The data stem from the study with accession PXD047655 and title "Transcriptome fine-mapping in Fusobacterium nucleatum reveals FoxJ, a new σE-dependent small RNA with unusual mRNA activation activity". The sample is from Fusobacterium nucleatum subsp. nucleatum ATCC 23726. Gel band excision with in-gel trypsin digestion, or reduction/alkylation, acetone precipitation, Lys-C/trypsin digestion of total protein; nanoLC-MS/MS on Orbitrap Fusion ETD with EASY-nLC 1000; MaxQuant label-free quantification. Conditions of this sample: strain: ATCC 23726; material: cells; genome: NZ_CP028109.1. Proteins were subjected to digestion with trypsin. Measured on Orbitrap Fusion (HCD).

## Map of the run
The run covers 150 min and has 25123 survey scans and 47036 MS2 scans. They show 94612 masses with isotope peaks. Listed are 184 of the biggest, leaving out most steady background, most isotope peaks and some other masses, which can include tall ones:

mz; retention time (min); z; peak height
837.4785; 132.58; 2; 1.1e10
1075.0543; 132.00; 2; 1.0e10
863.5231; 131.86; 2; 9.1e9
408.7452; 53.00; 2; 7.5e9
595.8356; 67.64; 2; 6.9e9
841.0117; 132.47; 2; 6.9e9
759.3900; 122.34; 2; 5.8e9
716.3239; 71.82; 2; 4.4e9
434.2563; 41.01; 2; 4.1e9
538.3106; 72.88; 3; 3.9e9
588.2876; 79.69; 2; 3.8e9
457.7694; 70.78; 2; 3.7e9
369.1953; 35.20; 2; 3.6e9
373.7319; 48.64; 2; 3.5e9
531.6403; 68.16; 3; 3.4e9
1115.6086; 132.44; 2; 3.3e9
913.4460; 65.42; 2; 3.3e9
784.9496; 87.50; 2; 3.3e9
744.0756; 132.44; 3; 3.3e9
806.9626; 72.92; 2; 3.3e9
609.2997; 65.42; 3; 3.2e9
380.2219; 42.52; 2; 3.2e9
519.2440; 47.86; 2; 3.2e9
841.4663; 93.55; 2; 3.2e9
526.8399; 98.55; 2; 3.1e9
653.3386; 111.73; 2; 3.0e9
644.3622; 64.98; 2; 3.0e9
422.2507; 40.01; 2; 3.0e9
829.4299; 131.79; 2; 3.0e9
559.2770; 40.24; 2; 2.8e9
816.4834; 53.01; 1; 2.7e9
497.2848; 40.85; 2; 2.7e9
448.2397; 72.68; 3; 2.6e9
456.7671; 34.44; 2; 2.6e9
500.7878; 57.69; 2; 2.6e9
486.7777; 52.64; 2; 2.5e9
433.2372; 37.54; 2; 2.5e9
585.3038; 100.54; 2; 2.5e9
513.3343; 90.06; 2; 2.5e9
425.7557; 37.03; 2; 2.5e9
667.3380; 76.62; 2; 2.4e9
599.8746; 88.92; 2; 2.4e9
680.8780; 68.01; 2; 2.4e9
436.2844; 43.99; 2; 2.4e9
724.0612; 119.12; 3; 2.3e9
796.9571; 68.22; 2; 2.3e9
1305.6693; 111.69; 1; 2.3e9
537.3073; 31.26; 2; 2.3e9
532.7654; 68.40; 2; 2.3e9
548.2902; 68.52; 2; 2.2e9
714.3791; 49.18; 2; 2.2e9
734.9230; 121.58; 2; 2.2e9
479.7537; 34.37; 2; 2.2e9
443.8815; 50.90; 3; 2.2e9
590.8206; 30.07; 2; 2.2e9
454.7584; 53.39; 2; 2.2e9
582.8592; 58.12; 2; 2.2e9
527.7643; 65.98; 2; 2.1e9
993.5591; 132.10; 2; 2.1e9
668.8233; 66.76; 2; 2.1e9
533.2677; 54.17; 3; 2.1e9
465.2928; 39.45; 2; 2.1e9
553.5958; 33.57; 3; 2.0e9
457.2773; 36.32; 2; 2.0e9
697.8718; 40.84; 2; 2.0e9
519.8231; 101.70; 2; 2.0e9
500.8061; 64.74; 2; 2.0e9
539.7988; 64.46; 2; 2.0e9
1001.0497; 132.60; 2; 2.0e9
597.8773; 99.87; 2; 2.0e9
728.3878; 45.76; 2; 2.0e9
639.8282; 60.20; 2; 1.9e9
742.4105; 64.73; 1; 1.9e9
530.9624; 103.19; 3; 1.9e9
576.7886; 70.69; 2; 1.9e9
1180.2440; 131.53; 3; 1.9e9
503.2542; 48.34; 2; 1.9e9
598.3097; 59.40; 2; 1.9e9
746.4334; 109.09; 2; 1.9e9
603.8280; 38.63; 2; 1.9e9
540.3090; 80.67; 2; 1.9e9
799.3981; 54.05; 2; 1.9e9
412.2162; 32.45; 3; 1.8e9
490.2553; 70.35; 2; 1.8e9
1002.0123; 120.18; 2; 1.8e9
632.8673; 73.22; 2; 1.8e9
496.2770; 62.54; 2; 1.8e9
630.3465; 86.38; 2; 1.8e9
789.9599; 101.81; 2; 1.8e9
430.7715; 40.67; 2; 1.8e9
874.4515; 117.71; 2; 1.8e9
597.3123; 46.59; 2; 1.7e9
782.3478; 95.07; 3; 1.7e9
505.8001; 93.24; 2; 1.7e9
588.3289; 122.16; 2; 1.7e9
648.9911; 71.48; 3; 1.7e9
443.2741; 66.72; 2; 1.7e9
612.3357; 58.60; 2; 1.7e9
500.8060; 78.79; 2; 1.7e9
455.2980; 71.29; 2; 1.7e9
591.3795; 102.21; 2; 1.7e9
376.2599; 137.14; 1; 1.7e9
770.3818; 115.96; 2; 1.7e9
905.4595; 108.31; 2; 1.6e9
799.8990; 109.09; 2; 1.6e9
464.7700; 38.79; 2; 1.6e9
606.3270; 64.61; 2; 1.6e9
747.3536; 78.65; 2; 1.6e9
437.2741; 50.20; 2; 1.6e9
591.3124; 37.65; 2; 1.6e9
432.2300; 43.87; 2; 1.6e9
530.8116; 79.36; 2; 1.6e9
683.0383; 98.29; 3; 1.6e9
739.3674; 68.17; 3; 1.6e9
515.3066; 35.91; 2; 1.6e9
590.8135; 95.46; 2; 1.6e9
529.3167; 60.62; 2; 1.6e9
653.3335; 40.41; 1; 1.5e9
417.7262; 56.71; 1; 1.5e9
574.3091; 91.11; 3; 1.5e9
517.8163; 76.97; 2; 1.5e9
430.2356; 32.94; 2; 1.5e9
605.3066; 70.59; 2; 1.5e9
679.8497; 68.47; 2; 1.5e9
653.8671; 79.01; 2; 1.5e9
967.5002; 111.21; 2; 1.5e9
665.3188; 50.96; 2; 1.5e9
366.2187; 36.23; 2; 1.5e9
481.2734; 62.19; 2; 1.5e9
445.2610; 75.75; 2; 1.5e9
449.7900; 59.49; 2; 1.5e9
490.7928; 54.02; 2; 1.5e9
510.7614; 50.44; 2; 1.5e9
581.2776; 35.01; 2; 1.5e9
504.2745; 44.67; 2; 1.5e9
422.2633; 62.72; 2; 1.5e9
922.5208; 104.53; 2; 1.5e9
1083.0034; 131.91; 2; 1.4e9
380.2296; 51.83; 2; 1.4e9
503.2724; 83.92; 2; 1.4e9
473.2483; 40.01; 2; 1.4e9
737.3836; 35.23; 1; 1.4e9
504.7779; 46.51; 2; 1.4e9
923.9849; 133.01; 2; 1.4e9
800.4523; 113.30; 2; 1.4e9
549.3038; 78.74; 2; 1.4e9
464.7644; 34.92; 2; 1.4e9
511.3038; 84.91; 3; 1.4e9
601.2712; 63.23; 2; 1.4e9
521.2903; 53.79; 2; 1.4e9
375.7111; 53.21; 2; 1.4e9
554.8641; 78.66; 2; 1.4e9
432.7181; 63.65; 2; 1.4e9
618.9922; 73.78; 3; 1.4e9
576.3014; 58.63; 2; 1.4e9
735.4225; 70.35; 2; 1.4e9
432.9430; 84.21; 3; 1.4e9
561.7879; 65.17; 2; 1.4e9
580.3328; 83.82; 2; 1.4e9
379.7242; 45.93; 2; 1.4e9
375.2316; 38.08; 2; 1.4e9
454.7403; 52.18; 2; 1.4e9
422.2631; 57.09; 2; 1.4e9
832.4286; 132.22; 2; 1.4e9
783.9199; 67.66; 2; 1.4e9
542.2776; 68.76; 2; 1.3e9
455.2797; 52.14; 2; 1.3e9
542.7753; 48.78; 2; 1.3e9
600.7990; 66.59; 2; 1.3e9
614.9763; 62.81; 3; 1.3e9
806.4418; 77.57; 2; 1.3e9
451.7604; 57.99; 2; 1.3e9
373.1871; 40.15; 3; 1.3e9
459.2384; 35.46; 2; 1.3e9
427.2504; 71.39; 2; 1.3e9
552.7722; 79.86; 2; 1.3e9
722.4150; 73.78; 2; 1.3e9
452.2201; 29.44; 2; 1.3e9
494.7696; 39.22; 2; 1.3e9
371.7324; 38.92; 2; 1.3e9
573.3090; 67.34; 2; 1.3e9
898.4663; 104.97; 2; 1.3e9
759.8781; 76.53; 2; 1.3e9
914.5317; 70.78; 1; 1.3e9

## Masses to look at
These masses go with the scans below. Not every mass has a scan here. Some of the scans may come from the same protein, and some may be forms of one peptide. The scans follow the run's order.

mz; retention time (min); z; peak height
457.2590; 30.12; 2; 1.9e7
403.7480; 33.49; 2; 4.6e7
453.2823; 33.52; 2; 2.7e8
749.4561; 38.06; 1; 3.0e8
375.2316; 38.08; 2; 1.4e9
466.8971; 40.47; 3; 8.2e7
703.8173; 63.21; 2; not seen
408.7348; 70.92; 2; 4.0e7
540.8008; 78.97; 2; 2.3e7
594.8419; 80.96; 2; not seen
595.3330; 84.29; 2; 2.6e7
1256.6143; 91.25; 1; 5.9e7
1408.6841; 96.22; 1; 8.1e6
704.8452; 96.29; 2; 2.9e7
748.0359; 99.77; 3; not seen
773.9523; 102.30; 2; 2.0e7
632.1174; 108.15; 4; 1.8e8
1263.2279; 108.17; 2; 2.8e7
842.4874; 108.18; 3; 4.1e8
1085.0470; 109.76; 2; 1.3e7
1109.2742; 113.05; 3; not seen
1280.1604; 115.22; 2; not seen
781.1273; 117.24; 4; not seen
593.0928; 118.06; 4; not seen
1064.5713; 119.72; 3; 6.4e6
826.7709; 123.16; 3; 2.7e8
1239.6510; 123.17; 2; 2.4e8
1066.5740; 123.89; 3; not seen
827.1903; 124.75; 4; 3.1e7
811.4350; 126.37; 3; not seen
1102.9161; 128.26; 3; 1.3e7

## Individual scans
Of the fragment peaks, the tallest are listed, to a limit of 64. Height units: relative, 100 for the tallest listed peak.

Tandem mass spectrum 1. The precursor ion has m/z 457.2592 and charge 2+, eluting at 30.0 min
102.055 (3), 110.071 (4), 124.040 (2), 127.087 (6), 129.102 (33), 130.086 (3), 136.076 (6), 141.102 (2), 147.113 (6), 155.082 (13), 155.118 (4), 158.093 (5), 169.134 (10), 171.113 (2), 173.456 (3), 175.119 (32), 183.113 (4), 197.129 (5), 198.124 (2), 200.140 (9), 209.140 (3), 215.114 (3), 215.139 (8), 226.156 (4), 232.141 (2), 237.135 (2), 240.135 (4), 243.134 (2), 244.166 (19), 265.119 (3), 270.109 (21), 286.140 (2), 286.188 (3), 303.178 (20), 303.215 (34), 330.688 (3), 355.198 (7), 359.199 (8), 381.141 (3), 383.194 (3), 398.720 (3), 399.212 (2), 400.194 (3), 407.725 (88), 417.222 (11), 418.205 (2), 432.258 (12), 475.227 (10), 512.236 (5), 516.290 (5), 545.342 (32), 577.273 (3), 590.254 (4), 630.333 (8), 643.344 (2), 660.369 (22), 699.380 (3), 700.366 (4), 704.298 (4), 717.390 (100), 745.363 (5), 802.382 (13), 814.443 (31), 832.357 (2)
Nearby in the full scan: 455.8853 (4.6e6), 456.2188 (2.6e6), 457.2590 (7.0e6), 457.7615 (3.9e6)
Plausible peptides:
- VPGDIEKR | confident
Fragment assignments:
imm. E 102.055
int(PG-28) 127.087
int(PG) 155.082
y1-17 158.093
a2 169.134
y1 175.119
b2 197.129
int(IE-28) 215.139
a3 226.156
int(IE) 243.134
int(PGD) 270.109
int(GDI) 286.140
y2-17 286.188
y2 303.215
y5^2+ 330.688
y6^2+ 359.199
int(PGDI) 383.194
y7-18^2+ 398.720
y7-17^2+ 399.212
y7^2+ 407.725
y3 432.258
int(PGDIE) 512.236
y4 545.342
y5-17 643.344
y5 660.369
y6-18 699.380
y6-17 700.366
y6 717.390
y7 814.443

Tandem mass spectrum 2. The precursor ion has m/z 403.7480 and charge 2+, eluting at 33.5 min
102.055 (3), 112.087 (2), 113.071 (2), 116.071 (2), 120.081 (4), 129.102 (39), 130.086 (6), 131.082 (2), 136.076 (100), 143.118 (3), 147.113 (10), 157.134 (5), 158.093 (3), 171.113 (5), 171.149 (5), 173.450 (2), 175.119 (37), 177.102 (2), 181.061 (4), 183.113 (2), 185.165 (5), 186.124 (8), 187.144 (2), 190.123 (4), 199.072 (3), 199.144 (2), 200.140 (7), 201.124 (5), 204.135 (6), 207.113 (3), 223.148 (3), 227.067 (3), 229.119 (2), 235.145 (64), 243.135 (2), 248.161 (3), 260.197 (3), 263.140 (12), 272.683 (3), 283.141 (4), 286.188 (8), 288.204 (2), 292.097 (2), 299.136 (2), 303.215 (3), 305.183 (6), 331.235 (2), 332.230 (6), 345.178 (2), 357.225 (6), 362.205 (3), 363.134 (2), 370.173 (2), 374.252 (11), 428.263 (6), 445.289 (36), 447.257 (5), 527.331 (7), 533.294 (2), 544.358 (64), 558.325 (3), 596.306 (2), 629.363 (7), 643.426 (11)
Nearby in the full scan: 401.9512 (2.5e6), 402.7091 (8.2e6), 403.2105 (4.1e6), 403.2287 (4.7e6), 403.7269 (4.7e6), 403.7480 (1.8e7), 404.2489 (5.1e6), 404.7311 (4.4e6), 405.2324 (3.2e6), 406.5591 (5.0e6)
Plausible peptides:
- YVVAAKR | confident
Fragment assignments:
imm. R-17 112.087
imm. Y 136.076
int(VA-28) 143.118
y1-17 158.093
int(VA) 171.113
int(VV-28) 171.149
y1 175.119
int(VV) 199.144
int(AK) 200.140
y4^2+ 223.148
a2 235.145
b2 263.140
y5^2+ 272.683
y2-17 286.188
y2 303.215
y3-17 357.225
b3 362.205
y3 374.252
y4-17 428.263
y4 445.289
y5-17 527.331
y5 544.358
y6 643.426

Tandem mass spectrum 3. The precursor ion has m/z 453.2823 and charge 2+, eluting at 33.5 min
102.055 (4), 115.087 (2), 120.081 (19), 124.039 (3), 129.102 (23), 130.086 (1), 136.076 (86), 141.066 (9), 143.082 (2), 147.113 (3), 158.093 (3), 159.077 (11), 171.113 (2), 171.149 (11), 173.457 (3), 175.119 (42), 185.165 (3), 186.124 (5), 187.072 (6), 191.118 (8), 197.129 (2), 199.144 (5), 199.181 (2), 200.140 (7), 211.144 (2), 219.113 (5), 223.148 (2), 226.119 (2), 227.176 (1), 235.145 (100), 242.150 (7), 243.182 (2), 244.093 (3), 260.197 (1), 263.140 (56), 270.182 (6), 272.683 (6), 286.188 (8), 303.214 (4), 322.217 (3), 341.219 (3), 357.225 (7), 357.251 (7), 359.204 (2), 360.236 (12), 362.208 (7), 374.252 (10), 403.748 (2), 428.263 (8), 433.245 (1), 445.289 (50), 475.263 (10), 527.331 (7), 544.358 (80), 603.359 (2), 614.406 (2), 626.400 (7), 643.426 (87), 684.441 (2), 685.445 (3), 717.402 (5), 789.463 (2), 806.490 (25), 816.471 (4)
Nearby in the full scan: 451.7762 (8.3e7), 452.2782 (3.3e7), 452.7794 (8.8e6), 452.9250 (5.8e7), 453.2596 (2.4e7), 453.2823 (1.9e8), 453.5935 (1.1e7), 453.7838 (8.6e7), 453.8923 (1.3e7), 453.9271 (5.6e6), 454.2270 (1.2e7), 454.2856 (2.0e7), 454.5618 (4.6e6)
Against scan 2, the neutral mass is about 99.07 Da heavier. The two peak together, so the shorter may have broken off the longer in the ion source. The peaks in common include scan 2's y1, y2, y3, y4, y4^2+, y5, y5^2+ and y6. Shifted by that mass: that scan's b2 to 362.208 (b3 here).
Plausible peptides:
- VYVVAAKR | confident
Fragment assignments:
int(AA-28) 115.087
imm. Y 136.076
int(AA) 143.082
y1-17 158.093
int(VA) 171.113
int(VV-28) 171.149
y1 175.119
int(VV) 199.144
int(AK) 200.140
y4^2+ 223.148
a2 235.145
int(VAA) 242.150
b2 263.140
int(VVA) 270.182
y5^2+ 272.683
y2-17 286.188
y2 303.214
y6^2+ 322.217
int(VVAA) 341.219
y3-17 357.225
b3 362.208
y3 374.252
y7^2+ 403.748
y4-17 428.263
int(YVVA) 433.245
y4 445.289
y5-17 527.331
y5 544.358
y6-17 626.400
y6 643.426
y7-17 789.463
y7 806.490

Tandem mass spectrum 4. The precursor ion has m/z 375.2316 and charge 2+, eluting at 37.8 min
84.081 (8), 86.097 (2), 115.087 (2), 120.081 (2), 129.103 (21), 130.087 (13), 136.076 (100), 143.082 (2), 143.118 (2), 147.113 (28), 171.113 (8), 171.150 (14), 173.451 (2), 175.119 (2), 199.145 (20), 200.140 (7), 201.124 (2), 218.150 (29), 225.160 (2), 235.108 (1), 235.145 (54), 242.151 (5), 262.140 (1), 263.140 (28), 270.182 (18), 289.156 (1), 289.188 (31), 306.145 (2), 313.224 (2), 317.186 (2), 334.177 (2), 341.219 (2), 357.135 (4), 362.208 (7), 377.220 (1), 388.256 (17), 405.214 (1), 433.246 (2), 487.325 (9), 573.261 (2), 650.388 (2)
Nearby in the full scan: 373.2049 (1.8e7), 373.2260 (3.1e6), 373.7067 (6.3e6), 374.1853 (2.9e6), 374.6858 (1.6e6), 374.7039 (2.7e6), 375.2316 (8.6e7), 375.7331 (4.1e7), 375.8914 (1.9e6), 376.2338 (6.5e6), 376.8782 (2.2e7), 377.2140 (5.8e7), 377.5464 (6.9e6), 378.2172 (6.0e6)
Against scan 3, the neutral mass is about 156.10 Da lighter. Shared peaks include scan 3's b2 and b3. Shifted by that mass: that scan's y2 to 147.113 (y1 here), y3 to 218.150 (y2 here), y4 to 289.188 (y3 here), y5 to 388.256 (y4 here), y6 to 487.325 (y5 here).
Plausible peptides:
- VYVVAAK | confident
Fragment assignments:
imm. K-17 84.081
int(AA-28) 115.087
y1-18 129.103
y1-17 130.087
imm. Y 136.076
int(AA) 143.082
int(VA-28) 143.118
y1 147.113
int(VA) 171.113
int(VV-28) 171.150
int(VV) 199.145
y2-18 200.140
y2-17 201.124
y2 218.150
a2 235.145
int(VAA) 242.151
b2 263.140
int(VVA) 270.182
y3 289.188
y6-17^2+ 317.186
int(VVAA) 341.219
b3 362.208
y4 388.256
int(YVVA) 433.246
y5 487.325
y6 650.388

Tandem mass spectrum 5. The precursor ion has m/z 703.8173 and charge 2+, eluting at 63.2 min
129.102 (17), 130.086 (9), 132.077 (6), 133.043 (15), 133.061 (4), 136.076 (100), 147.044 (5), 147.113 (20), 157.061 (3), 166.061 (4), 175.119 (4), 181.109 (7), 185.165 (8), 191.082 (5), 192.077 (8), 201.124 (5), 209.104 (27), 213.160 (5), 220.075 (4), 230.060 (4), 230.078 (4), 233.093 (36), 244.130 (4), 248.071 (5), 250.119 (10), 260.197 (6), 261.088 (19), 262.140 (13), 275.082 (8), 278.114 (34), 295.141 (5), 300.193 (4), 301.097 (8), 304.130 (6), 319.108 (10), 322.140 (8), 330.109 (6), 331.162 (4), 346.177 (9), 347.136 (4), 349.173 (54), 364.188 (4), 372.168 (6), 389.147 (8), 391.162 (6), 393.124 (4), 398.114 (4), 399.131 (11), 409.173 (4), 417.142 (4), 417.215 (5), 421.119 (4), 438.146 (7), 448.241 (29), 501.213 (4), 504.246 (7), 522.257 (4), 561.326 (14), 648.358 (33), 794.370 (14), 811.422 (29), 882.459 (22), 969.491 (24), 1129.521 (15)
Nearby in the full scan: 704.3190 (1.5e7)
Plausible peptides:
- YNC[+57.0215]SAYSLVSDK | confident
Fragment assignments:
y1-18 129.102
y1-17 130.086
imm. C(cam) 133.043
imm. Y 136.076
y1 147.113
int(LV-28) 185.165
int(SL) 201.124
int(LV) 213.160
int(C[+57.0215]S-28) 220.075
int(C[+57.0215]S-18) 230.060
y2-18 244.130
int(C[+57.0215]S) 248.071
a2 250.119
b2-17 261.088
y2 262.140
int(NC[+57.0215]) 275.082
b2 278.114
int(SLV) 300.193
int(C[+57.0215]SA-18) 301.097
int(SAY-18) 304.130
int(C[+57.0215]SA) 319.108
int(SAY) 322.140
y3-18 331.162
int(YSL-18) 346.177
y3 349.173
int(YSL) 364.188
int(SAYS) 409.173
b3-17 421.119
b3 438.146
y4 448.241
y5 561.326
y6 648.358
y7 811.422
y8 882.459
y9 969.491
y10 1129.521

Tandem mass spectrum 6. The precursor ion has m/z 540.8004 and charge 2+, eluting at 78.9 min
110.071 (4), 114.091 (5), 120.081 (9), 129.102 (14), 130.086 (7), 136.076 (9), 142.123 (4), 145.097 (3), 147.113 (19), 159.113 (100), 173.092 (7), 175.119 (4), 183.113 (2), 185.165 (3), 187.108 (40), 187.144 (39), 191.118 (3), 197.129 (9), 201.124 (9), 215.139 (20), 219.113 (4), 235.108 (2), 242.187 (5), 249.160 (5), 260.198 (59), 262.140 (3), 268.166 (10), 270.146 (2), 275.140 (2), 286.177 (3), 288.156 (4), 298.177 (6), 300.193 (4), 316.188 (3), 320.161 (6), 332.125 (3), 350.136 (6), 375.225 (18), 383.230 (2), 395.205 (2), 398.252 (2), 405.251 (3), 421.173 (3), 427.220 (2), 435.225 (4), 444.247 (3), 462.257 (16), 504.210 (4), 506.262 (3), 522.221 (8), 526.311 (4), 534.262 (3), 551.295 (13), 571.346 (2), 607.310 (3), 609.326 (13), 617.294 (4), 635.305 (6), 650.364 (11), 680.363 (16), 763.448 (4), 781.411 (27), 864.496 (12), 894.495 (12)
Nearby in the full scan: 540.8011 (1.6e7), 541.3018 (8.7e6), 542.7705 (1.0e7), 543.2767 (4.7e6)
Plausible peptides:
- SVITAFSN[+0.9840]IK | confident
Fragment assignments:
imm. F 120.081
y1-18 129.102
y1-17 130.086
int(TA-28) 145.097
y1 147.113
a2 159.113
int(TA) 173.092
b2 187.108
int(IT-28) 187.144
int(AF-28) 191.118
int(IT-18) 197.129
int(IT) 215.139
int(AF) 219.113
int(FS) 235.108
y2-18 242.187
y2 260.198
int(ITA-18) 268.166
int(ITA) 286.177
b3 300.193
int(TAF) 320.161
int(FSN[+0.9840]-18) 332.125
int(FSN[+0.9840]) 350.136
y3 375.225
b4-18 383.230
int(AFSN[+0.9840]) 421.173
y4-18 444.247
y4 462.257
y5 609.326
y6 680.363
y7 781.411
y8 894.495

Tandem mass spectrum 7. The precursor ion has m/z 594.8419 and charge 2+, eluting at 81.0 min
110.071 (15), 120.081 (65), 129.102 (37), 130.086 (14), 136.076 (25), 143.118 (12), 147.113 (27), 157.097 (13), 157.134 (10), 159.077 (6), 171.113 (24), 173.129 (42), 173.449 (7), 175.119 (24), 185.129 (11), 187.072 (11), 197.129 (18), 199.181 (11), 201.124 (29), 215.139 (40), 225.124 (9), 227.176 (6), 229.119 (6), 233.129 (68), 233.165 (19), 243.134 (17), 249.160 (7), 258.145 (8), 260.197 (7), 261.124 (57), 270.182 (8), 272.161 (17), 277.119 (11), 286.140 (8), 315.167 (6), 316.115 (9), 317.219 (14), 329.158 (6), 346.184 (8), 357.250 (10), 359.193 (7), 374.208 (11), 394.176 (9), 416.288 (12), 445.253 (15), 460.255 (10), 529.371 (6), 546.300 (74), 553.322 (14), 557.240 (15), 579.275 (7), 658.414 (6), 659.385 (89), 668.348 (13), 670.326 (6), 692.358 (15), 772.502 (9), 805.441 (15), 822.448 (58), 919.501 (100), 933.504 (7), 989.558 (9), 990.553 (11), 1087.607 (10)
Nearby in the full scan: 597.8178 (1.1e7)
Plausible peptides:
- LGVPYITVNGR | confident
Fragment assignments:
imm. Y 136.076
a2 143.118
b2 171.113
y1 175.119
b3 270.182
int(TVN) 315.167
y3-17 329.158
y3 346.184
int(PYI) 374.208
y4 445.253
y8^2+ 460.255
y5 546.300
y6 659.385
y7 822.448
y8 919.501

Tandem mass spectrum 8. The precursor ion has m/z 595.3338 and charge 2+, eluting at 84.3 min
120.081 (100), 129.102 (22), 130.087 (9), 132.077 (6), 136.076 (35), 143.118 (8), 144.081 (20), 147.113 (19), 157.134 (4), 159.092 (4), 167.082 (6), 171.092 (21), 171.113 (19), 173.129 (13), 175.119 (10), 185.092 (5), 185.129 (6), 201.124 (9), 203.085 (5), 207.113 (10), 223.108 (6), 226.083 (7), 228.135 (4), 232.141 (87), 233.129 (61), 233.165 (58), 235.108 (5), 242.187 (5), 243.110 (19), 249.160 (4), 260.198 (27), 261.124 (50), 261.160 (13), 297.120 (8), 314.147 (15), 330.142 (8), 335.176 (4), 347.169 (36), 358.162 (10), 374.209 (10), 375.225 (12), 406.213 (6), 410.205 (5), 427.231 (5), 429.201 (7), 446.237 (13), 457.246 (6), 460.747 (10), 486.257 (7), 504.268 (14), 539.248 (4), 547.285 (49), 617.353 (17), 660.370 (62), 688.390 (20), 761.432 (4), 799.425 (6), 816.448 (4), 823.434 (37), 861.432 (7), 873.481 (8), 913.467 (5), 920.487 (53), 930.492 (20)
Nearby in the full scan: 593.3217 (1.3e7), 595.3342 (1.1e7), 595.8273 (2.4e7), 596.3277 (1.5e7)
Relative to scan 7, the neutral mass is about 0.98 Da heavier. The peaks in common include scan 7's b2 and y1. Moved by the same mass: scan 7's y3 to 347.169, y4 to 446.237, y5 to 547.285, y6 to 660.370, y7 to 823.434.
Plausible peptides:
- LGVPYITVN[+0.9840]GR | confident
Fragment assignments:
imm. Y 136.076
a2 143.118
b2 171.113
y1 175.119
y2 232.141
a3 242.187
y3-17 330.142
y3 347.169
int(PYI) 374.209
y4 446.237
y8^2+ 460.747
y5 547.285
y6 660.370
y7 823.434
y8 920.487

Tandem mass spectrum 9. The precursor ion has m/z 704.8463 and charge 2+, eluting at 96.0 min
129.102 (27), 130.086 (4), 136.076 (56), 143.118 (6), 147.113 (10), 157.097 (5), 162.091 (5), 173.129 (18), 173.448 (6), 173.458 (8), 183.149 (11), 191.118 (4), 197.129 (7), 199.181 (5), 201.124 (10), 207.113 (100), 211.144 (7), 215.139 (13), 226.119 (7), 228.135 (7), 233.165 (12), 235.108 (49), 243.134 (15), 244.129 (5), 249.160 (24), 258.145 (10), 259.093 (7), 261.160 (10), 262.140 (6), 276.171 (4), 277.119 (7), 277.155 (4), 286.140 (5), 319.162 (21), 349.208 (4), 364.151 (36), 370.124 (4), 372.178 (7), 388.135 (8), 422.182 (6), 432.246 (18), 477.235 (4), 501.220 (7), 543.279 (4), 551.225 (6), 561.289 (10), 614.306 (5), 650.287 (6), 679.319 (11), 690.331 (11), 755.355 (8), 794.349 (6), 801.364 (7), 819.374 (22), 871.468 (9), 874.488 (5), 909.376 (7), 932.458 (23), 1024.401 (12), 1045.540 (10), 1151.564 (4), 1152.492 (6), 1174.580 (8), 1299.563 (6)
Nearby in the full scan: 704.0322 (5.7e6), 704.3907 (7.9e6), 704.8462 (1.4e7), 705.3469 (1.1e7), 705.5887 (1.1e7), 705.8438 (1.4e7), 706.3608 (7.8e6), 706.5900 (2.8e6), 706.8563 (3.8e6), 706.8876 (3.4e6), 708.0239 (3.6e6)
Plausible peptides:
- SFEIIEEELGDK | confident
Fragment assignments:
y1-18 129.102
y1-17 130.086
y1 147.113
a2 207.113
int(EI-28) 215.139
b2 235.108
int(EI) 243.134
y2-18 244.129
int(EE) 259.093
y2 262.140
int(FE) 277.119
int(LGD) 286.140
y3 319.162
b3 364.151
int(EEE-18) 370.124
int(IEE) 372.178
int(EEE) 388.135
y4 432.246
b4 477.235
int(IEEE) 501.220
y5-18 543.279
y5 561.289
y6 690.331
y7-18 801.364
y7 819.374
y8 932.458
y9 1045.540
y10 1174.580

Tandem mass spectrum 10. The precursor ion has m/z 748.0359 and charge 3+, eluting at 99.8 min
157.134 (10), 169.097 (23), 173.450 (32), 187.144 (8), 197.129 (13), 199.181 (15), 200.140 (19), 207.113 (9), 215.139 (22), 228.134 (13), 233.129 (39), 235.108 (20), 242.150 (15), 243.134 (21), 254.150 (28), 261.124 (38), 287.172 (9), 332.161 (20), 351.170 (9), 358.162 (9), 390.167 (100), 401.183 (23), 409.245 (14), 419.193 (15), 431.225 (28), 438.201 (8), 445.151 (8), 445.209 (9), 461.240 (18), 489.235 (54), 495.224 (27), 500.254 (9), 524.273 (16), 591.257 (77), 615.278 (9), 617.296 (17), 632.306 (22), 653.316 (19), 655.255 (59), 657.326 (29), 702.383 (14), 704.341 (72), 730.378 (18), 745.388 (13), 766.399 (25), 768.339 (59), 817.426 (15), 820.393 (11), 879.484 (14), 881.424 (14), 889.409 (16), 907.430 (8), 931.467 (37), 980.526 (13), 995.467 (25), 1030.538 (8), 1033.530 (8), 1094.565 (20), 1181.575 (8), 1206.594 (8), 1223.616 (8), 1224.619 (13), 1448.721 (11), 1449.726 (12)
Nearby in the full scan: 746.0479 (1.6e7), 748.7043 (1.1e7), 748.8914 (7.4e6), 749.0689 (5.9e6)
Plausible peptides:
- AGIPYEVPAYSVNIIC[+57.0215]GSGM[+15.9949]K | confident
Fragment assignments:
b3 242.150
y3-64 287.172
int(PAY) 332.161
y3 351.170
int(PYE) 390.167
int(PAYS) 419.193
y5-64 431.225
y4 438.201
y9-18^2+ 489.235
y5 495.224
y6-64 591.257
int(PAYSVN) 632.306
y6 655.255
int(PYEVPA) 657.326
a7 702.383
y7-64 704.341
b7 730.378
y7 768.339
y8-64 817.426
y8 881.424
y9-64 931.467
y9 995.467
y10-64 1030.538
y11 1181.575
y14-64 1448.721
y14-64 isotope 1449.726

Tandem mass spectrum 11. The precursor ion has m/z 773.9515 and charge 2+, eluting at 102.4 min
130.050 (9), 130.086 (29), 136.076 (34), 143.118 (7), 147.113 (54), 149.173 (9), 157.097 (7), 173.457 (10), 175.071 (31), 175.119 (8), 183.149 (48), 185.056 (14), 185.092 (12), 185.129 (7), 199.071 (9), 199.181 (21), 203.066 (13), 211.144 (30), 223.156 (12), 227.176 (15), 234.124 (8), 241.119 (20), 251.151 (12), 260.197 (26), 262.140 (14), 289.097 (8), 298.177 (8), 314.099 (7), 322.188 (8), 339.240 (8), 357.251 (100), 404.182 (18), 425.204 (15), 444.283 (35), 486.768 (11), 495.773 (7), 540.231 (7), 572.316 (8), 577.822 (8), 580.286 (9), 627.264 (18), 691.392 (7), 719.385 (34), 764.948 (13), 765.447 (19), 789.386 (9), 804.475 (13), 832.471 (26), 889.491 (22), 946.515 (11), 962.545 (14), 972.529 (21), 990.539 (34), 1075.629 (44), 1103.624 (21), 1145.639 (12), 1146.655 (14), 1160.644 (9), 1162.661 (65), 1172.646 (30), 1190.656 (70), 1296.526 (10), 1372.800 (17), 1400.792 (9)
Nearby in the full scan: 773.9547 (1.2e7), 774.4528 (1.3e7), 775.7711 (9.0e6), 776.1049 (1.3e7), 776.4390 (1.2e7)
Plausible peptides:
- RSAIGSFLGTLSPLK | confident
Fragment assignments:
y1-17 130.086
y1 147.113
int(SP-28) 157.097
int(PL-28) 183.149
int(SP) 185.092
int(AI) 185.129
int(PL) 211.144
y2 260.197
int(LSP) 298.177
y3-18 339.240
y3 357.251
y4 444.283
b10-18^2+ 486.768
b10^2+ 495.773
b6 572.316
a7 691.392
b7 719.385
prec-18^2+ 764.948
prec-17^2+ 765.447
a8 804.475
b8 832.471
b9 889.491
a10 962.545
b10-18 972.529
b10 990.539
a11 1075.629
b11 1103.624
a12 1162.661
b12-18 1172.646
b12 1190.656
a14 1372.800
b14 1400.792

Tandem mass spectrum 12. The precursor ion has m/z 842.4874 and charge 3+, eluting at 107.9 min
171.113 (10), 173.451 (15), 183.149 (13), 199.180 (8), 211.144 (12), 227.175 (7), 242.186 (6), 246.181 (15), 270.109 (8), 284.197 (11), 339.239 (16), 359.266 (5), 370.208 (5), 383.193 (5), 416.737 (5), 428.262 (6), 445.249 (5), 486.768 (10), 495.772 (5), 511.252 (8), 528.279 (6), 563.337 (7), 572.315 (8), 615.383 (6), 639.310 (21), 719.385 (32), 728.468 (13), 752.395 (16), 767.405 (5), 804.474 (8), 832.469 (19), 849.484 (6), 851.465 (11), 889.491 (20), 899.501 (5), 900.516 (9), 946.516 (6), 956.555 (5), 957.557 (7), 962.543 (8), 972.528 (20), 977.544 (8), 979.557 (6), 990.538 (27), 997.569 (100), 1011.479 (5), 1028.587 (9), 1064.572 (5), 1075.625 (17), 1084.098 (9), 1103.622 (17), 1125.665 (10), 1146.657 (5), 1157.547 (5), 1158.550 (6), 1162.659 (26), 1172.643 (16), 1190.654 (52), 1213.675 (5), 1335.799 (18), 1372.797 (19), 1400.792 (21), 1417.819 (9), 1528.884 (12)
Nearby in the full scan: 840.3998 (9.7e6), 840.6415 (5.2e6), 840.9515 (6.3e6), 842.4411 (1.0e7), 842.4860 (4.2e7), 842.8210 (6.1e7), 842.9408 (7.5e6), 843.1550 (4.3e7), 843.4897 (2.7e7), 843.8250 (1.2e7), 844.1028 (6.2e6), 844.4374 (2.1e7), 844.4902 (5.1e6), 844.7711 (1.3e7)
Compared with scan 11, the neutral mass is about 978.55 Da heavier. Shared peaks include that scan's b7, b8, b9, b10, b10^2+, b11, b12 and b14. Shifted by that mass: that scan's y1 to 1125.665 (y11 here), y3 to 1335.799 (y13 here).
Plausible peptides:
- RSAIGSFLGTLSPLKPGDLGAQIVK | confident
Fragment assignments:
int(IG) 171.113
int(PL-28) 183.149
int(PL) 211.144
int(LK) 242.186
y2 246.181
int(PGD) 270.109
int(PLK) 339.239
y3 359.266
int(LGAQ) 370.208
int(PGDL) 383.193
b8^2+ 416.737
b4 428.262
b9^2+ 445.249
b10-18^2+ 486.768
b10^2+ 495.772
int(PGDLGA) 511.252
y11^2+ 563.337
b6 572.315
y6 615.383
b7 719.385
y7 728.468
b16-18^2+ 804.474
b8 832.469
b9 889.491
b18^2+ 899.501
y9 900.516
a10 962.543
b10-18 972.528
y10-18 979.557
b10 990.538
y10 997.569
a11 1075.625
b22^2+ 1084.098
b11 1103.622
y11 1125.665
a12 1162.659
b12-18 1172.643
b12 1190.654
y13 1335.799
a14 1372.797
b14 1400.792
b15 1528.884

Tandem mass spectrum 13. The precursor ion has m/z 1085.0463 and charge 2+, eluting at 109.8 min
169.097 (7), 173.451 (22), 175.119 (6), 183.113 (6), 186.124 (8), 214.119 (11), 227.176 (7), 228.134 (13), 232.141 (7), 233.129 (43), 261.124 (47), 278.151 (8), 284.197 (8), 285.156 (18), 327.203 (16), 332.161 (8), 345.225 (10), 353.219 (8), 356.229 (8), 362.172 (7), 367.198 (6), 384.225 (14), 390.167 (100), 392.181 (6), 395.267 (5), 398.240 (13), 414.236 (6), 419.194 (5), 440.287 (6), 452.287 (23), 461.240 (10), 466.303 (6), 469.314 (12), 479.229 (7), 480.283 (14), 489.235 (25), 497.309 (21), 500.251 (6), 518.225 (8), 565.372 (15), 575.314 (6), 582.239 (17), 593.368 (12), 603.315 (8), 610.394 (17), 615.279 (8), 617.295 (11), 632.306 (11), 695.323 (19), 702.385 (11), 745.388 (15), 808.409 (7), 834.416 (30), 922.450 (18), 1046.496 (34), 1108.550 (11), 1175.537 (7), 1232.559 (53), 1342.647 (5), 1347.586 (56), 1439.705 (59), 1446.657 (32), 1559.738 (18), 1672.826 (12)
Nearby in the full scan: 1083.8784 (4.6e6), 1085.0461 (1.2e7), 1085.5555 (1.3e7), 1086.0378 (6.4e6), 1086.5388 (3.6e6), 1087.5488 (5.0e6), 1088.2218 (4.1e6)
Compared with scan 10, the neutral mass is about 73.01 Da lighter. Moved by the same mass: scan 10's y6 to 582.239, y7 to 695.323, y8 to 808.409, y9 to 922.450, y11 to 1108.550.
Plausible peptides:
- AGIPYEVPAYSVNIICGSGMK | confident
Fragment assignments:
y2-17 261.124
y2 278.151
int(VNI) 327.203
int(PAY) 332.161
int(PYE) 390.167
int(YEV) 392.181
int(SVNI) 414.236
int(PAYS) 419.194
int(VNII) 440.287
y5 479.229
int(PYEV) 489.235
y6 582.239
int(PAYSVN) 632.306
y7 695.323
y8 808.409
y16^2+ 834.416
y9 922.450
y11 1108.550
y13 1342.647
y14 1439.705

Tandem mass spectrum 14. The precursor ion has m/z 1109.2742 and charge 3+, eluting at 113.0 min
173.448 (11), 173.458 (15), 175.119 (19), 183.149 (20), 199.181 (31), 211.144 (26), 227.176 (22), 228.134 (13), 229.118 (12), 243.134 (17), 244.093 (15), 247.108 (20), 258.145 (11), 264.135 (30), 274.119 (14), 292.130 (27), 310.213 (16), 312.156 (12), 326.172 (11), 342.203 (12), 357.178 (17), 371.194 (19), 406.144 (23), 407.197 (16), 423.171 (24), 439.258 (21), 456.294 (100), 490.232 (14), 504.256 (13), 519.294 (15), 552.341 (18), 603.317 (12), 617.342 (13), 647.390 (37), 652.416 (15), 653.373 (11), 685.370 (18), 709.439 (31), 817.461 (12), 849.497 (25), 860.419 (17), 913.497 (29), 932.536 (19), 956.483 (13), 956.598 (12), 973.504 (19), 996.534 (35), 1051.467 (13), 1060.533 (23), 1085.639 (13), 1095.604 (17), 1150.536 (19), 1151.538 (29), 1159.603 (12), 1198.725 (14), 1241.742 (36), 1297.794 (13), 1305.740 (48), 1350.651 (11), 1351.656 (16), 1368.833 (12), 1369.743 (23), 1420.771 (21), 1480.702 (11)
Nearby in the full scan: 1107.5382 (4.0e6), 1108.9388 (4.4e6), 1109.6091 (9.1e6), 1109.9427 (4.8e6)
Plausible peptides:
- KYNLKPLVEIVATGTGGVDPLIMGM[+15.9949]GPVPAIR at M+3 | fairly confident
- KYNLKPLVEIVATGTGGVDPLIM[+15.9949]GMGPVPAIR at M+3 | doubtful
Positional isomers that this scan does not fully resolve.
Fragment assignments (top candidate):
y1 175.119
int(PLV) 310.213
int(VDP) 312.156
int(DPL) 326.172
int(LVE) 342.203
int(PLVE) 439.258
y4 456.294
b4 519.294
int(PLVEI) 552.341
b5 647.390
y6 652.416
y7 709.439
y9-64 849.497
y9 913.497
b8 956.598
b9 1085.639
b10 1198.725
b11 1297.794
b12 1368.833

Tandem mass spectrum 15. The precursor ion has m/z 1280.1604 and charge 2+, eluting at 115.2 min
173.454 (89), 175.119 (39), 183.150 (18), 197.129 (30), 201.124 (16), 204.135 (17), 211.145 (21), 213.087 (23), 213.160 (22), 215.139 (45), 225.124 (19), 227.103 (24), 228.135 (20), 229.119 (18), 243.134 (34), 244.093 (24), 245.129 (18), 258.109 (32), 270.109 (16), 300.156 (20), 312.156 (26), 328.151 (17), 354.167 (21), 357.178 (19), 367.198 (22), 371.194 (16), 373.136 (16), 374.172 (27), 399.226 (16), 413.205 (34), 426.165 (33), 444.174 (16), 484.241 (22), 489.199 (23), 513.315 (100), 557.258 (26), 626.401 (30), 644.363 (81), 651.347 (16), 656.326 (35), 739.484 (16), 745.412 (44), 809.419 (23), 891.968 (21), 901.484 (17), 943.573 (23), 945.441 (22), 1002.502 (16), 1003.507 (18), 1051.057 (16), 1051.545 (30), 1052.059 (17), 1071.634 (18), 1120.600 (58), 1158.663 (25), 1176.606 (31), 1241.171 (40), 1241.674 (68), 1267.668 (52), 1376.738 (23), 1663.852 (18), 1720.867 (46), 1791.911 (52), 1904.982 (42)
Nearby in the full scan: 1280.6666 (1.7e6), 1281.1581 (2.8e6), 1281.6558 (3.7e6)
Plausible peptides:
- AGEANLVIAGGTESMSGAGFILPGAIR | confident
Fragment assignments:
y1 175.119
b3 258.109
b5-17 426.165
y5 513.315
y6 626.401
y7 739.484
y9 943.573
y11 1071.634
y12 1158.663
y14 1376.738
y17 1663.852
y18 1720.867
y19 1791.911
y20 1904.982

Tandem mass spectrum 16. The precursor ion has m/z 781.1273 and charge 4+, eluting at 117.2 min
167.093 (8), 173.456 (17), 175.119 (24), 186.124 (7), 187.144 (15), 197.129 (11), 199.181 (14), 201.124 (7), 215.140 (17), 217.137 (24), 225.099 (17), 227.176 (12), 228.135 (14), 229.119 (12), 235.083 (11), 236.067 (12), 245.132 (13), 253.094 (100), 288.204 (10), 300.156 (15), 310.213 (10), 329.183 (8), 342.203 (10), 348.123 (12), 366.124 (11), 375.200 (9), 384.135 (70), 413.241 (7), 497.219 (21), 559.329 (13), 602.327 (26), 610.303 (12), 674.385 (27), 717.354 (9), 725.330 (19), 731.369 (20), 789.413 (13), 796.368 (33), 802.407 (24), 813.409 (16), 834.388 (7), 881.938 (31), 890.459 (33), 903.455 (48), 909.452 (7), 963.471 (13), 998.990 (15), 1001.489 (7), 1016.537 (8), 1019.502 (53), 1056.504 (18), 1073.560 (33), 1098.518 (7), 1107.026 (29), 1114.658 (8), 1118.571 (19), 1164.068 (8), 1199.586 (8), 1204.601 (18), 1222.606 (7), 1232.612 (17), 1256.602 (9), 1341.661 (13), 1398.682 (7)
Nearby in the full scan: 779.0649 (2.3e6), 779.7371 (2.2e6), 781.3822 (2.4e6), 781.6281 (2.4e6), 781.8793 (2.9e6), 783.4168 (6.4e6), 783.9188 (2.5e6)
Plausible peptides:
- DHMILDALTDAYHNIH[+57.0215]MGITAENIAER | tentative
- DHMILDALTDAYH[+57.0215]NIHMGITAENIAER | doubtful
Positional isomers that this scan does not fully resolve.
Fragment assignments (top candidate):
y1 175.119
int(LT-28) 187.144
int(LT-18) 197.129
int(IL-28) 199.181
int(LD-28) 201.124
int(LT) 215.140
int(MI-28) 217.137
a2 225.099
int(IL) 227.176
int(NI) 228.135
int(LD) 229.119
b2-18 235.083
int(MI) 245.132
b2 253.094
int(LDA) 300.156
int(ILD) 342.203
b3-18 366.124
y3 375.200
b3 384.135
int(ILDA) 413.241
b4 497.219
y5 602.327
b5 610.303
b6 725.330
y6 731.369
b7 796.368
y7 802.407
y14^2+ 813.409
y15^2+ 881.938
y8 903.455
b8 909.452
y16^2+ 963.471
y17^2+ 998.990
y9 1016.537
y18^2+ 1056.504
y10 1073.560
y19-17^2+ 1098.518
y19^2+ 1107.026
y11 1204.601
y22^2+ 1256.602
y12 1398.682

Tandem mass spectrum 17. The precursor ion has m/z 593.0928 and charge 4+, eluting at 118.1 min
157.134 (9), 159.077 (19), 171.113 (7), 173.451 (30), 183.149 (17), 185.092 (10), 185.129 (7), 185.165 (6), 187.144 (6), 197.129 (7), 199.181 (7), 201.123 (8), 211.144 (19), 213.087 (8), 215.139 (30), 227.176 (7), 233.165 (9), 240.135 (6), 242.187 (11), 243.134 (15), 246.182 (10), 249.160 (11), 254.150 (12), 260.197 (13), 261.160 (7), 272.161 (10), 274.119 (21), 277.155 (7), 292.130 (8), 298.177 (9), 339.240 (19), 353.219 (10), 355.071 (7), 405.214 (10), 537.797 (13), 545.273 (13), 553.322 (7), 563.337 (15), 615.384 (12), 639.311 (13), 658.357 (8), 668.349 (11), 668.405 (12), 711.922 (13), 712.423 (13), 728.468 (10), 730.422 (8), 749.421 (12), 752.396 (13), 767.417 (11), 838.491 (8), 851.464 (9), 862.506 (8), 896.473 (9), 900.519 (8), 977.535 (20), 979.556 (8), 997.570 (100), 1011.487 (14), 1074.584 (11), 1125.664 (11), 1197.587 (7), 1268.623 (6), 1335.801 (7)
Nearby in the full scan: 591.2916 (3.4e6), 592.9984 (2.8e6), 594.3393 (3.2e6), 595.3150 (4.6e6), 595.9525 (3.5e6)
Compared with scan 12, the neutral mass is about 156.10 Da lighter. Recurring here: scan 12's y2, y6, y7, y9, y10, y11, y11^2+ and y13. Moved by the same mass: scan 12's b4 to 272.161 (b3 here).
Plausible peptides:
- SAIGSFLGTLSPLKPGDLGAQIVK | fairly confident
Fragment assignments:
b2 159.077
y2 246.182
b3-18 254.150
b3 272.161
int(GSF-18) 274.119
int(GSF) 292.130
int(LSP) 298.177
int(PLK) 339.240
int(IGSF) 405.214
b6-18 545.273
y11^2+ 563.337
y6 615.384
b7-18 658.357
y13^2+ 668.405
y14^2+ 711.922
y14^2+ isotope 712.423
y7 728.468
y17-18^2+ 838.491
y9 900.519
y10-18 979.556
y10 997.570
y11 1125.664
y13 1335.801

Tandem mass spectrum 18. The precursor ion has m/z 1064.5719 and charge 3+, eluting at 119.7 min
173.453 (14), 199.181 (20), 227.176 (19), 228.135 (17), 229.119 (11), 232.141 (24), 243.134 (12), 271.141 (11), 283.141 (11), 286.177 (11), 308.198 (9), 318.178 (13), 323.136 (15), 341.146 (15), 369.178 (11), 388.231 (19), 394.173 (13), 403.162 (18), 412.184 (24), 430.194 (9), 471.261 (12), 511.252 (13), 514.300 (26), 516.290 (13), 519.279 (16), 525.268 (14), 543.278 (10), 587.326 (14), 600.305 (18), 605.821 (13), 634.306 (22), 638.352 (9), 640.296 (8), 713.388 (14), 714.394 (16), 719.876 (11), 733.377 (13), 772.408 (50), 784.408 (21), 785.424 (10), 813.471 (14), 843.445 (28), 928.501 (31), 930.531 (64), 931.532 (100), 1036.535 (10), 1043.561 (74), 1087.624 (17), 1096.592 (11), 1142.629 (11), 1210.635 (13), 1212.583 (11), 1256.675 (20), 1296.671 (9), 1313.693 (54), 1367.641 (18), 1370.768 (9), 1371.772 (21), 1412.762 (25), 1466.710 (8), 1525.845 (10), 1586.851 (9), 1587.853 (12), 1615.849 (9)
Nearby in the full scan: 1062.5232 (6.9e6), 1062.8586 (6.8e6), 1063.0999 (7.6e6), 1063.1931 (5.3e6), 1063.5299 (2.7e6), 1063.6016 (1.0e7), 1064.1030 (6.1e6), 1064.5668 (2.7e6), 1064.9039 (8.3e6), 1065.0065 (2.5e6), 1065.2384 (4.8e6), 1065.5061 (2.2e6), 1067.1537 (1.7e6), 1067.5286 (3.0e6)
Plausible peptides:
- ILEETKVDPANIDEVIVGNVLSAGQAQGVGR | confident
Fragment assignments:
a2 199.181
b2 227.176
int(NI) 228.135
int(ID) 229.119
y2 232.141
int(LE) 243.134
int(VGN) 271.141
int(PAN) 283.141
y4 388.231
int(PANID) 511.252
y5 516.290
y6 587.326
b11^2+ 605.821
int(PANIDE) 640.296
b13^2+ 719.876
y8 772.408
b7 813.471
y9 843.445
b8 928.501
y11 1043.561
b10 1096.592
y12 1142.629
b11 1210.635
y13 1256.675
y14-17 1296.671
y14 1313.693
y15 1412.762
y16 1525.845

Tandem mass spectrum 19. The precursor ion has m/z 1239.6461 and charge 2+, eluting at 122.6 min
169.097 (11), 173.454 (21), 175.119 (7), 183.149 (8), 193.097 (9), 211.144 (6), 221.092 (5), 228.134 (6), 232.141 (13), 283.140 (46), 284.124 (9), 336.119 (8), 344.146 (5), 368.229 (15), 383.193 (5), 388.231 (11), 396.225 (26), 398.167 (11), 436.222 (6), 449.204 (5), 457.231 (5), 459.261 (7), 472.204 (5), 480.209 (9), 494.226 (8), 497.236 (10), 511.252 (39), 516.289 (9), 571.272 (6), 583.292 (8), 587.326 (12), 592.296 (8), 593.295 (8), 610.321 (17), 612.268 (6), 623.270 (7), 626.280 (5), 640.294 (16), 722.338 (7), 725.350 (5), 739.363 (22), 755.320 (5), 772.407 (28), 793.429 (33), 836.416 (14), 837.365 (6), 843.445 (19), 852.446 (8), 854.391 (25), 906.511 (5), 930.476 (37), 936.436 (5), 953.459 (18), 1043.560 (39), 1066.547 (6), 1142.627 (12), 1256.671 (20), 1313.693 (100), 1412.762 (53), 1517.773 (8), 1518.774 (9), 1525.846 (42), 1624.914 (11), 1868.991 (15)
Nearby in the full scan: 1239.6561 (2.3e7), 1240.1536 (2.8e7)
Against scan 18, this peptide measures about 713.42 Da lighter. Shared peaks include scan 18's y8, y9, y11, y12, y13, y14, y15 and y16.
Plausible peptides:
- VDPANIDEVIVGNVLSAGQAQGVGR | confident
Fragment assignments:
int(PA) 169.097
y1 175.119
int(NI) 228.134
y2 232.141
int(PAN) 283.140
int(DPA) 284.124
int(DEV) 344.146
b4 383.193
y4 388.231
int(PANI) 396.225
int(DPAN) 398.167
int(IDEV) 457.231
int(NIDE) 472.204
b5-17 480.209
b5 497.236
int(PANID) 511.252
y5 516.289
y6 587.326
b6-17 593.295
b6 610.321
int(PANIDE) 640.294
b7 725.350
y8 772.407
b8-17 837.365
y9 843.445
b8 854.391
y10 930.476
b9-17 936.436
b9 953.459
y11 1043.560
b10 1066.547
y12 1142.627
y13 1256.671
y14 1313.693
y15 1412.762
y16 1525.846
y17 1624.914
y19 1868.991

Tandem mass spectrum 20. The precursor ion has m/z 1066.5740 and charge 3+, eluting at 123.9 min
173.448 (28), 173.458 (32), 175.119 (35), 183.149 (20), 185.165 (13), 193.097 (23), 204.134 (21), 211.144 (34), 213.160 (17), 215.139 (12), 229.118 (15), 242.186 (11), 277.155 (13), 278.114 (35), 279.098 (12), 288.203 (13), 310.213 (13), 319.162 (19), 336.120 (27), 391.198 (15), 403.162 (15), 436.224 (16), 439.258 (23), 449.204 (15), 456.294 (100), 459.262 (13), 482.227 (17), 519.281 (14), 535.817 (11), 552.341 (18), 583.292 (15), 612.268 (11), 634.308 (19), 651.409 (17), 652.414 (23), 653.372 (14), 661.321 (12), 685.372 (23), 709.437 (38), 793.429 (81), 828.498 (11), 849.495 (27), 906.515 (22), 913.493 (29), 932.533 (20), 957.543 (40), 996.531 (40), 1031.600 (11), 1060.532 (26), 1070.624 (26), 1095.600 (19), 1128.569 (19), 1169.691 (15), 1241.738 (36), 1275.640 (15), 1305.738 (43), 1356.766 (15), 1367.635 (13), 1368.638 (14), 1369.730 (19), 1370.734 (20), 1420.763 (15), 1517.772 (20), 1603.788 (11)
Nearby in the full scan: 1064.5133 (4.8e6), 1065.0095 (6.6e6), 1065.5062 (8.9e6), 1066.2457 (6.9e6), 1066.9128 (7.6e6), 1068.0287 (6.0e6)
Plausible peptides:
- YNLKPLVEIVATGTGGVDPLIMGM[+15.9949]GPVPAIR at M+3 | fairly confident
Fragment assignments:
y1 175.119
b2 278.114
y2 288.203
int(PLV) 310.213
b3 391.198
int(PLVE) 439.258
y4 456.294
b9^2+ 535.817
int(PLVEI) 552.341
int(PLVEIV) 651.409
y6 652.414
y7 709.437
b7 828.498
y9-64 849.495
y9 913.493
b8 957.543
b9 1070.624
b10 1169.691

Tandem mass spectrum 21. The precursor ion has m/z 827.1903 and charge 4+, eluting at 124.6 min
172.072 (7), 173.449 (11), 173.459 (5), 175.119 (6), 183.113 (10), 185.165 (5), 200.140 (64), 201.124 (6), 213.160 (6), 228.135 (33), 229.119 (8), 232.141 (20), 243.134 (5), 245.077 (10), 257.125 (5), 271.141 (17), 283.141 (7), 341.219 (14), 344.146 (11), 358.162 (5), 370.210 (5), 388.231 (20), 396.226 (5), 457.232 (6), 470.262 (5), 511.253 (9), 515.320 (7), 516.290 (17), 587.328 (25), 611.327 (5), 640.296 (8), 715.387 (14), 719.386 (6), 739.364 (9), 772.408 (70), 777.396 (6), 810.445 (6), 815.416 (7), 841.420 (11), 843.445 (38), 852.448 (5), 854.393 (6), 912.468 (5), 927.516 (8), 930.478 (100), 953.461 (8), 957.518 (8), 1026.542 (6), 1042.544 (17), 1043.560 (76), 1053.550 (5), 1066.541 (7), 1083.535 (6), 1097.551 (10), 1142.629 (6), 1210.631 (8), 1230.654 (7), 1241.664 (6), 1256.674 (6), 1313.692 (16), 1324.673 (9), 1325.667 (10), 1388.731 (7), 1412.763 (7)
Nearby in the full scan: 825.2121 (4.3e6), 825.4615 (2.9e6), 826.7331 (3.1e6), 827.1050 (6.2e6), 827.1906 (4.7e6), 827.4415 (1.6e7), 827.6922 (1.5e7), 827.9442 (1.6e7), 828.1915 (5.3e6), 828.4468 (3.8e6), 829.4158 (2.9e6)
Relative to scan 18, the neutral mass is about 114.04 Da heavier. Recurring here: scan 18's y6, y8, y9, y11, y12, y13, y14 and y15. Moved by the same mass: scan 18's b2 to 341.219 (b3 here), b7 to 927.516 (b8 here), b8 to 1042.544 (b9 here), b10 to 1210.631 (b11 here), b11 to 1324.673 (b12 here).
Plausible peptides:
- NILEETKVDPANIDEVIVGNVLSAGQAQGVGR | confident
Fragment assignments:
int(GN) 172.072
y1 175.119
int(LS-18) 183.113
int(VI-28) 185.165
a2 200.140
int(LS) 201.124
int(VI) 213.160
b2 228.135
int(ID) 229.119
y2 232.141
int(LE) 243.134
int(DE) 245.077
int(AGQ) 257.125
int(VGN) 271.141
int(PAN) 283.141
b3 341.219
int(DEV) 344.146
int(IDE) 358.162
int(VGNV) 370.210
y4 388.231
int(PANI) 396.226
y10-17^2+ 457.232
b4 470.262
int(PANID) 511.253
y5 516.290
y6 587.328
int(PANIDE) 640.296
y7 715.387
b13^2+ 719.386
y8 772.408
b7-18 810.445
b15^2+ 841.420
y9 843.445
y10-18 912.468
b8 927.516
y10 930.478
y11-17 1026.542
b9 1042.544
y11 1043.560
y12 1142.629
b11 1210.631
y25-18^2+ 1230.654
y13 1256.674
y14 1313.692
b12 1324.673
b12 isotope 1325.667
y15 1412.763

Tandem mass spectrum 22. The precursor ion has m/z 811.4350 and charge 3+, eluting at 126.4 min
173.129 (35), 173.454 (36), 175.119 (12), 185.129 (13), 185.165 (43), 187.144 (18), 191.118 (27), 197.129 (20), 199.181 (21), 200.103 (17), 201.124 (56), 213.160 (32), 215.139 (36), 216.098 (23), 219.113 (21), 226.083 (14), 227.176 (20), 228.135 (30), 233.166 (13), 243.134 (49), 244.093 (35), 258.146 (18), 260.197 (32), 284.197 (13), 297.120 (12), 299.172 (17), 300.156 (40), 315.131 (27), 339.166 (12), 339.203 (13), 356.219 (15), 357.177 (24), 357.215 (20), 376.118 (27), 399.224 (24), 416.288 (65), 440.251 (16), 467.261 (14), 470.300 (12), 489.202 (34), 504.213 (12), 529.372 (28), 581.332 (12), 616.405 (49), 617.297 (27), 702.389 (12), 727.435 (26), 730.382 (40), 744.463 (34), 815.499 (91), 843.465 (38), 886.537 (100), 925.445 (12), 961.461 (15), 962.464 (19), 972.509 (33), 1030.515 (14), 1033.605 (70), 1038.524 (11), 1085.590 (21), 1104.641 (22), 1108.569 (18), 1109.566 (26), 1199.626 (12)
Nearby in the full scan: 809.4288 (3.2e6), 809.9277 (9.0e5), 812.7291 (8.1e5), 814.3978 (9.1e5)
Plausible peptides:
- LKDMELIELNEAFAAQSLGVIK | fairly confident
Fragment assignments:
int(SL-28) 173.129
int(VI-28) 185.165
int(AF-28) 191.118
int(LI-28) 199.181
int(AQ) 200.103
int(SL) 201.124
int(VI) 213.160
int(EL-28) 215.139
int(QS) 216.098
int(AF) 219.113
int(NE-18) 226.083
int(LI) 227.176
int(LN) 228.135
int(EL) 243.134
int(NE) 244.093
int(SLG) 258.146
y2 260.197
int(NEA-18) 297.120
int(NEA) 315.131
b3-18 339.203
int(ELI) 356.219
b6-17^2+ 357.177
b3 357.215
int(DME) 376.118
y4 416.288
int(DMEL) 489.202
int(KDME) 504.213
y5 529.372
y6 616.405
b5 617.297
a6 702.389
y7-17 727.435
b6 730.382
y7 744.463
y8 815.499
b7 843.465
y9 886.537
b8 972.509
y10 1033.605
b9 1085.590
y11 1104.641
b10 1199.626

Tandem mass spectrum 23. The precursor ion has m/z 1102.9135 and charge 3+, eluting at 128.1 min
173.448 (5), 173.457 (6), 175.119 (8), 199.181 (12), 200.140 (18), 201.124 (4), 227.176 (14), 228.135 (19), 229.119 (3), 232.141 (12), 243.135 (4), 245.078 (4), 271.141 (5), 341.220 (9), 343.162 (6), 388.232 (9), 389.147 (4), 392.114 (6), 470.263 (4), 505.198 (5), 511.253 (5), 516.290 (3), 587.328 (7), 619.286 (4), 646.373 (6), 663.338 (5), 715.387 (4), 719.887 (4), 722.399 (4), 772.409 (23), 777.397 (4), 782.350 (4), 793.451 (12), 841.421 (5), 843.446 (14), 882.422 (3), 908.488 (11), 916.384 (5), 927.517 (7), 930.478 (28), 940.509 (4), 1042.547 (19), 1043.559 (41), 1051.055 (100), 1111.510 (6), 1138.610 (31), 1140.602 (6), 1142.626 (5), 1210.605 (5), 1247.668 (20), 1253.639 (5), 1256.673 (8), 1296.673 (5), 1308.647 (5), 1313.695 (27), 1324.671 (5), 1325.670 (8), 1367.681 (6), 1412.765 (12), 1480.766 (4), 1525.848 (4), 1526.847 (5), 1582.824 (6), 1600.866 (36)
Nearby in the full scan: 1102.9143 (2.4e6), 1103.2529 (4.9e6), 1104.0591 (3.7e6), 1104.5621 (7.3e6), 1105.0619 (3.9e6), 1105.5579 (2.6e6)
Relative to scan 21, the neutral mass is about 0.99 Da heavier. Recurring here: scan 21's y8, y9, y10, y11, y12, y13, y14 and y15. Moved by the same mass: that scan's b12 to 1325.670.
Plausible peptides:
- NILEETKVDPAN[+0.9840]IDEVIVGNVLSAGQAQGVGR | leaning
- NILEETKVDPANIDEVIVGNVLSAGQAQGVGR at M+1 | doubtful
Deamidation and a 13C precursor both add about 1 Da.
Fragment assignments (top candidate):
y1 175.119
int(IL-28) 199.181
a2 200.140
int(LS) 201.124
int(IL) 227.176
b2 228.135
int(N[+0.9840]I) 229.119
y2 232.141
int(LE) 243.135
int(DE) 245.078
int(VGN) 271.141
b3 341.220
y4 388.232
b4 470.263
y5 516.290
y6 587.328
b12^2+ 663.338
y7 715.387
y8 772.409
b14^2+ 777.397
y9 843.446
b8 927.517
y10 930.478
b9 1042.547
y11 1043.559
y12 1142.626
y13 1256.673
b25^2+ 1296.673
b12-17 1308.647
y14 1313.695
b12 1325.670
y15 1412.765
y16 1525.848
y16 isotope 1526.847

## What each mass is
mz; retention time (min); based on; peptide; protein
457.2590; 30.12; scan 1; VPGDIEKR; cbiC
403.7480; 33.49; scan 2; YVVAAKR; atoB
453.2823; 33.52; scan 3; VYVVAAKR; atoB
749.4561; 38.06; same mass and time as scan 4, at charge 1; VYVVAAK; atoB
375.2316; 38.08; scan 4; VYVVAAK; atoB
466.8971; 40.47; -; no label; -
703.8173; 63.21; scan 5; YNC[+57.0215]SAYSLVSDK; cbiC
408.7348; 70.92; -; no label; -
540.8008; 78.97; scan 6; SVITAFSN[+0.9840]IK; atoB
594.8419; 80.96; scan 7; LGVPYITVNGR; cbiC
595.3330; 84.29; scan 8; LGVPYITVN[+0.9840]GR; cbiC
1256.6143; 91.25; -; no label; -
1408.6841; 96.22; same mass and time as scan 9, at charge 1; SFEIIEEELGDK; cbiC
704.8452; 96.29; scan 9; SFEIIEEELGDK; cbiC
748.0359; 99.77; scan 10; AGIPYEVPAYSVNIIC[+57.0215]GSGM[+15.9949]K; atoB
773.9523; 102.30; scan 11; RSAIGSFLGTLSPLK; atoB
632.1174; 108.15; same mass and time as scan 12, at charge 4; RSAIGSFLGTLSPLKPGDLGAQIVK; atoB
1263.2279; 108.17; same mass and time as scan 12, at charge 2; RSAIGSFLGTLSPLKPGDLGAQIVK; atoB
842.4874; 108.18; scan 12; RSAIGSFLGTLSPLKPGDLGAQIVK; atoB
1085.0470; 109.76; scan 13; AGIPYEVPAYSVNIICGSGMK; atoB
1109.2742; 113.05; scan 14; KYNLKPLVEIVATGTGGVDPLIMGM[+15.9949]GPVPAIR at M+3 (site uncertain); a variant or close relative of atoB
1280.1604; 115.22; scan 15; AGEANLVIAGGTESMSGAGFILPGAIR; a variant or close relative of atoB
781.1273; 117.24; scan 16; DHMILDALTDAYHNIH[+57.0215]MGITAENIAER (uncertain); atoB, if the peptide is right
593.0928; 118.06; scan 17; SAIGSFLGTLSPLKPGDLGAQIVK; atoB
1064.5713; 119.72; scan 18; ILEETKVDPANIDEVIVGNVLSAGQAQGVGR; atoB
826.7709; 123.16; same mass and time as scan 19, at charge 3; VDPANIDEVIVGNVLSAGQAQGVGR; atoB
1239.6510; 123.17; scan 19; VDPANIDEVIVGNVLSAGQAQGVGR; atoB
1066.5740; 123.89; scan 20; YNLKPLVEIVATGTGGVDPLIMGM[+15.9949]GPVPAIR at M+3; a variant or close relative of atoB
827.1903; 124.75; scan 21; NILEETKVDPANIDEVIVGNVLSAGQAQGVGR; atoB
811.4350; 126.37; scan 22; LKDMELIELNEAFAAQSLGVIK; atoB
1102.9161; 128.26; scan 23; NILEETKVDPAN[+0.9840]IDEVIVGNVLSAGQAQGVGR (uncertain); atoB

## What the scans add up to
- Scans 1, 5, 7, 8 and 9: 4 peptides of Precorrin-8X methylmutase (cbiC, D5RA12). These scans cover residues 6-25, 92-103 and 180-190 of its 216 residues.
- Scans 2, 3, 4, 6, 10, 11, 12, 13, 14, 15, 17, 18, 19, 20, 21, 22 and 23: 15 peptides of Acetyl-CoA C-acetyltransferase (atoB, D5RE94) or of its close relatives. Scan 16 may belong here too.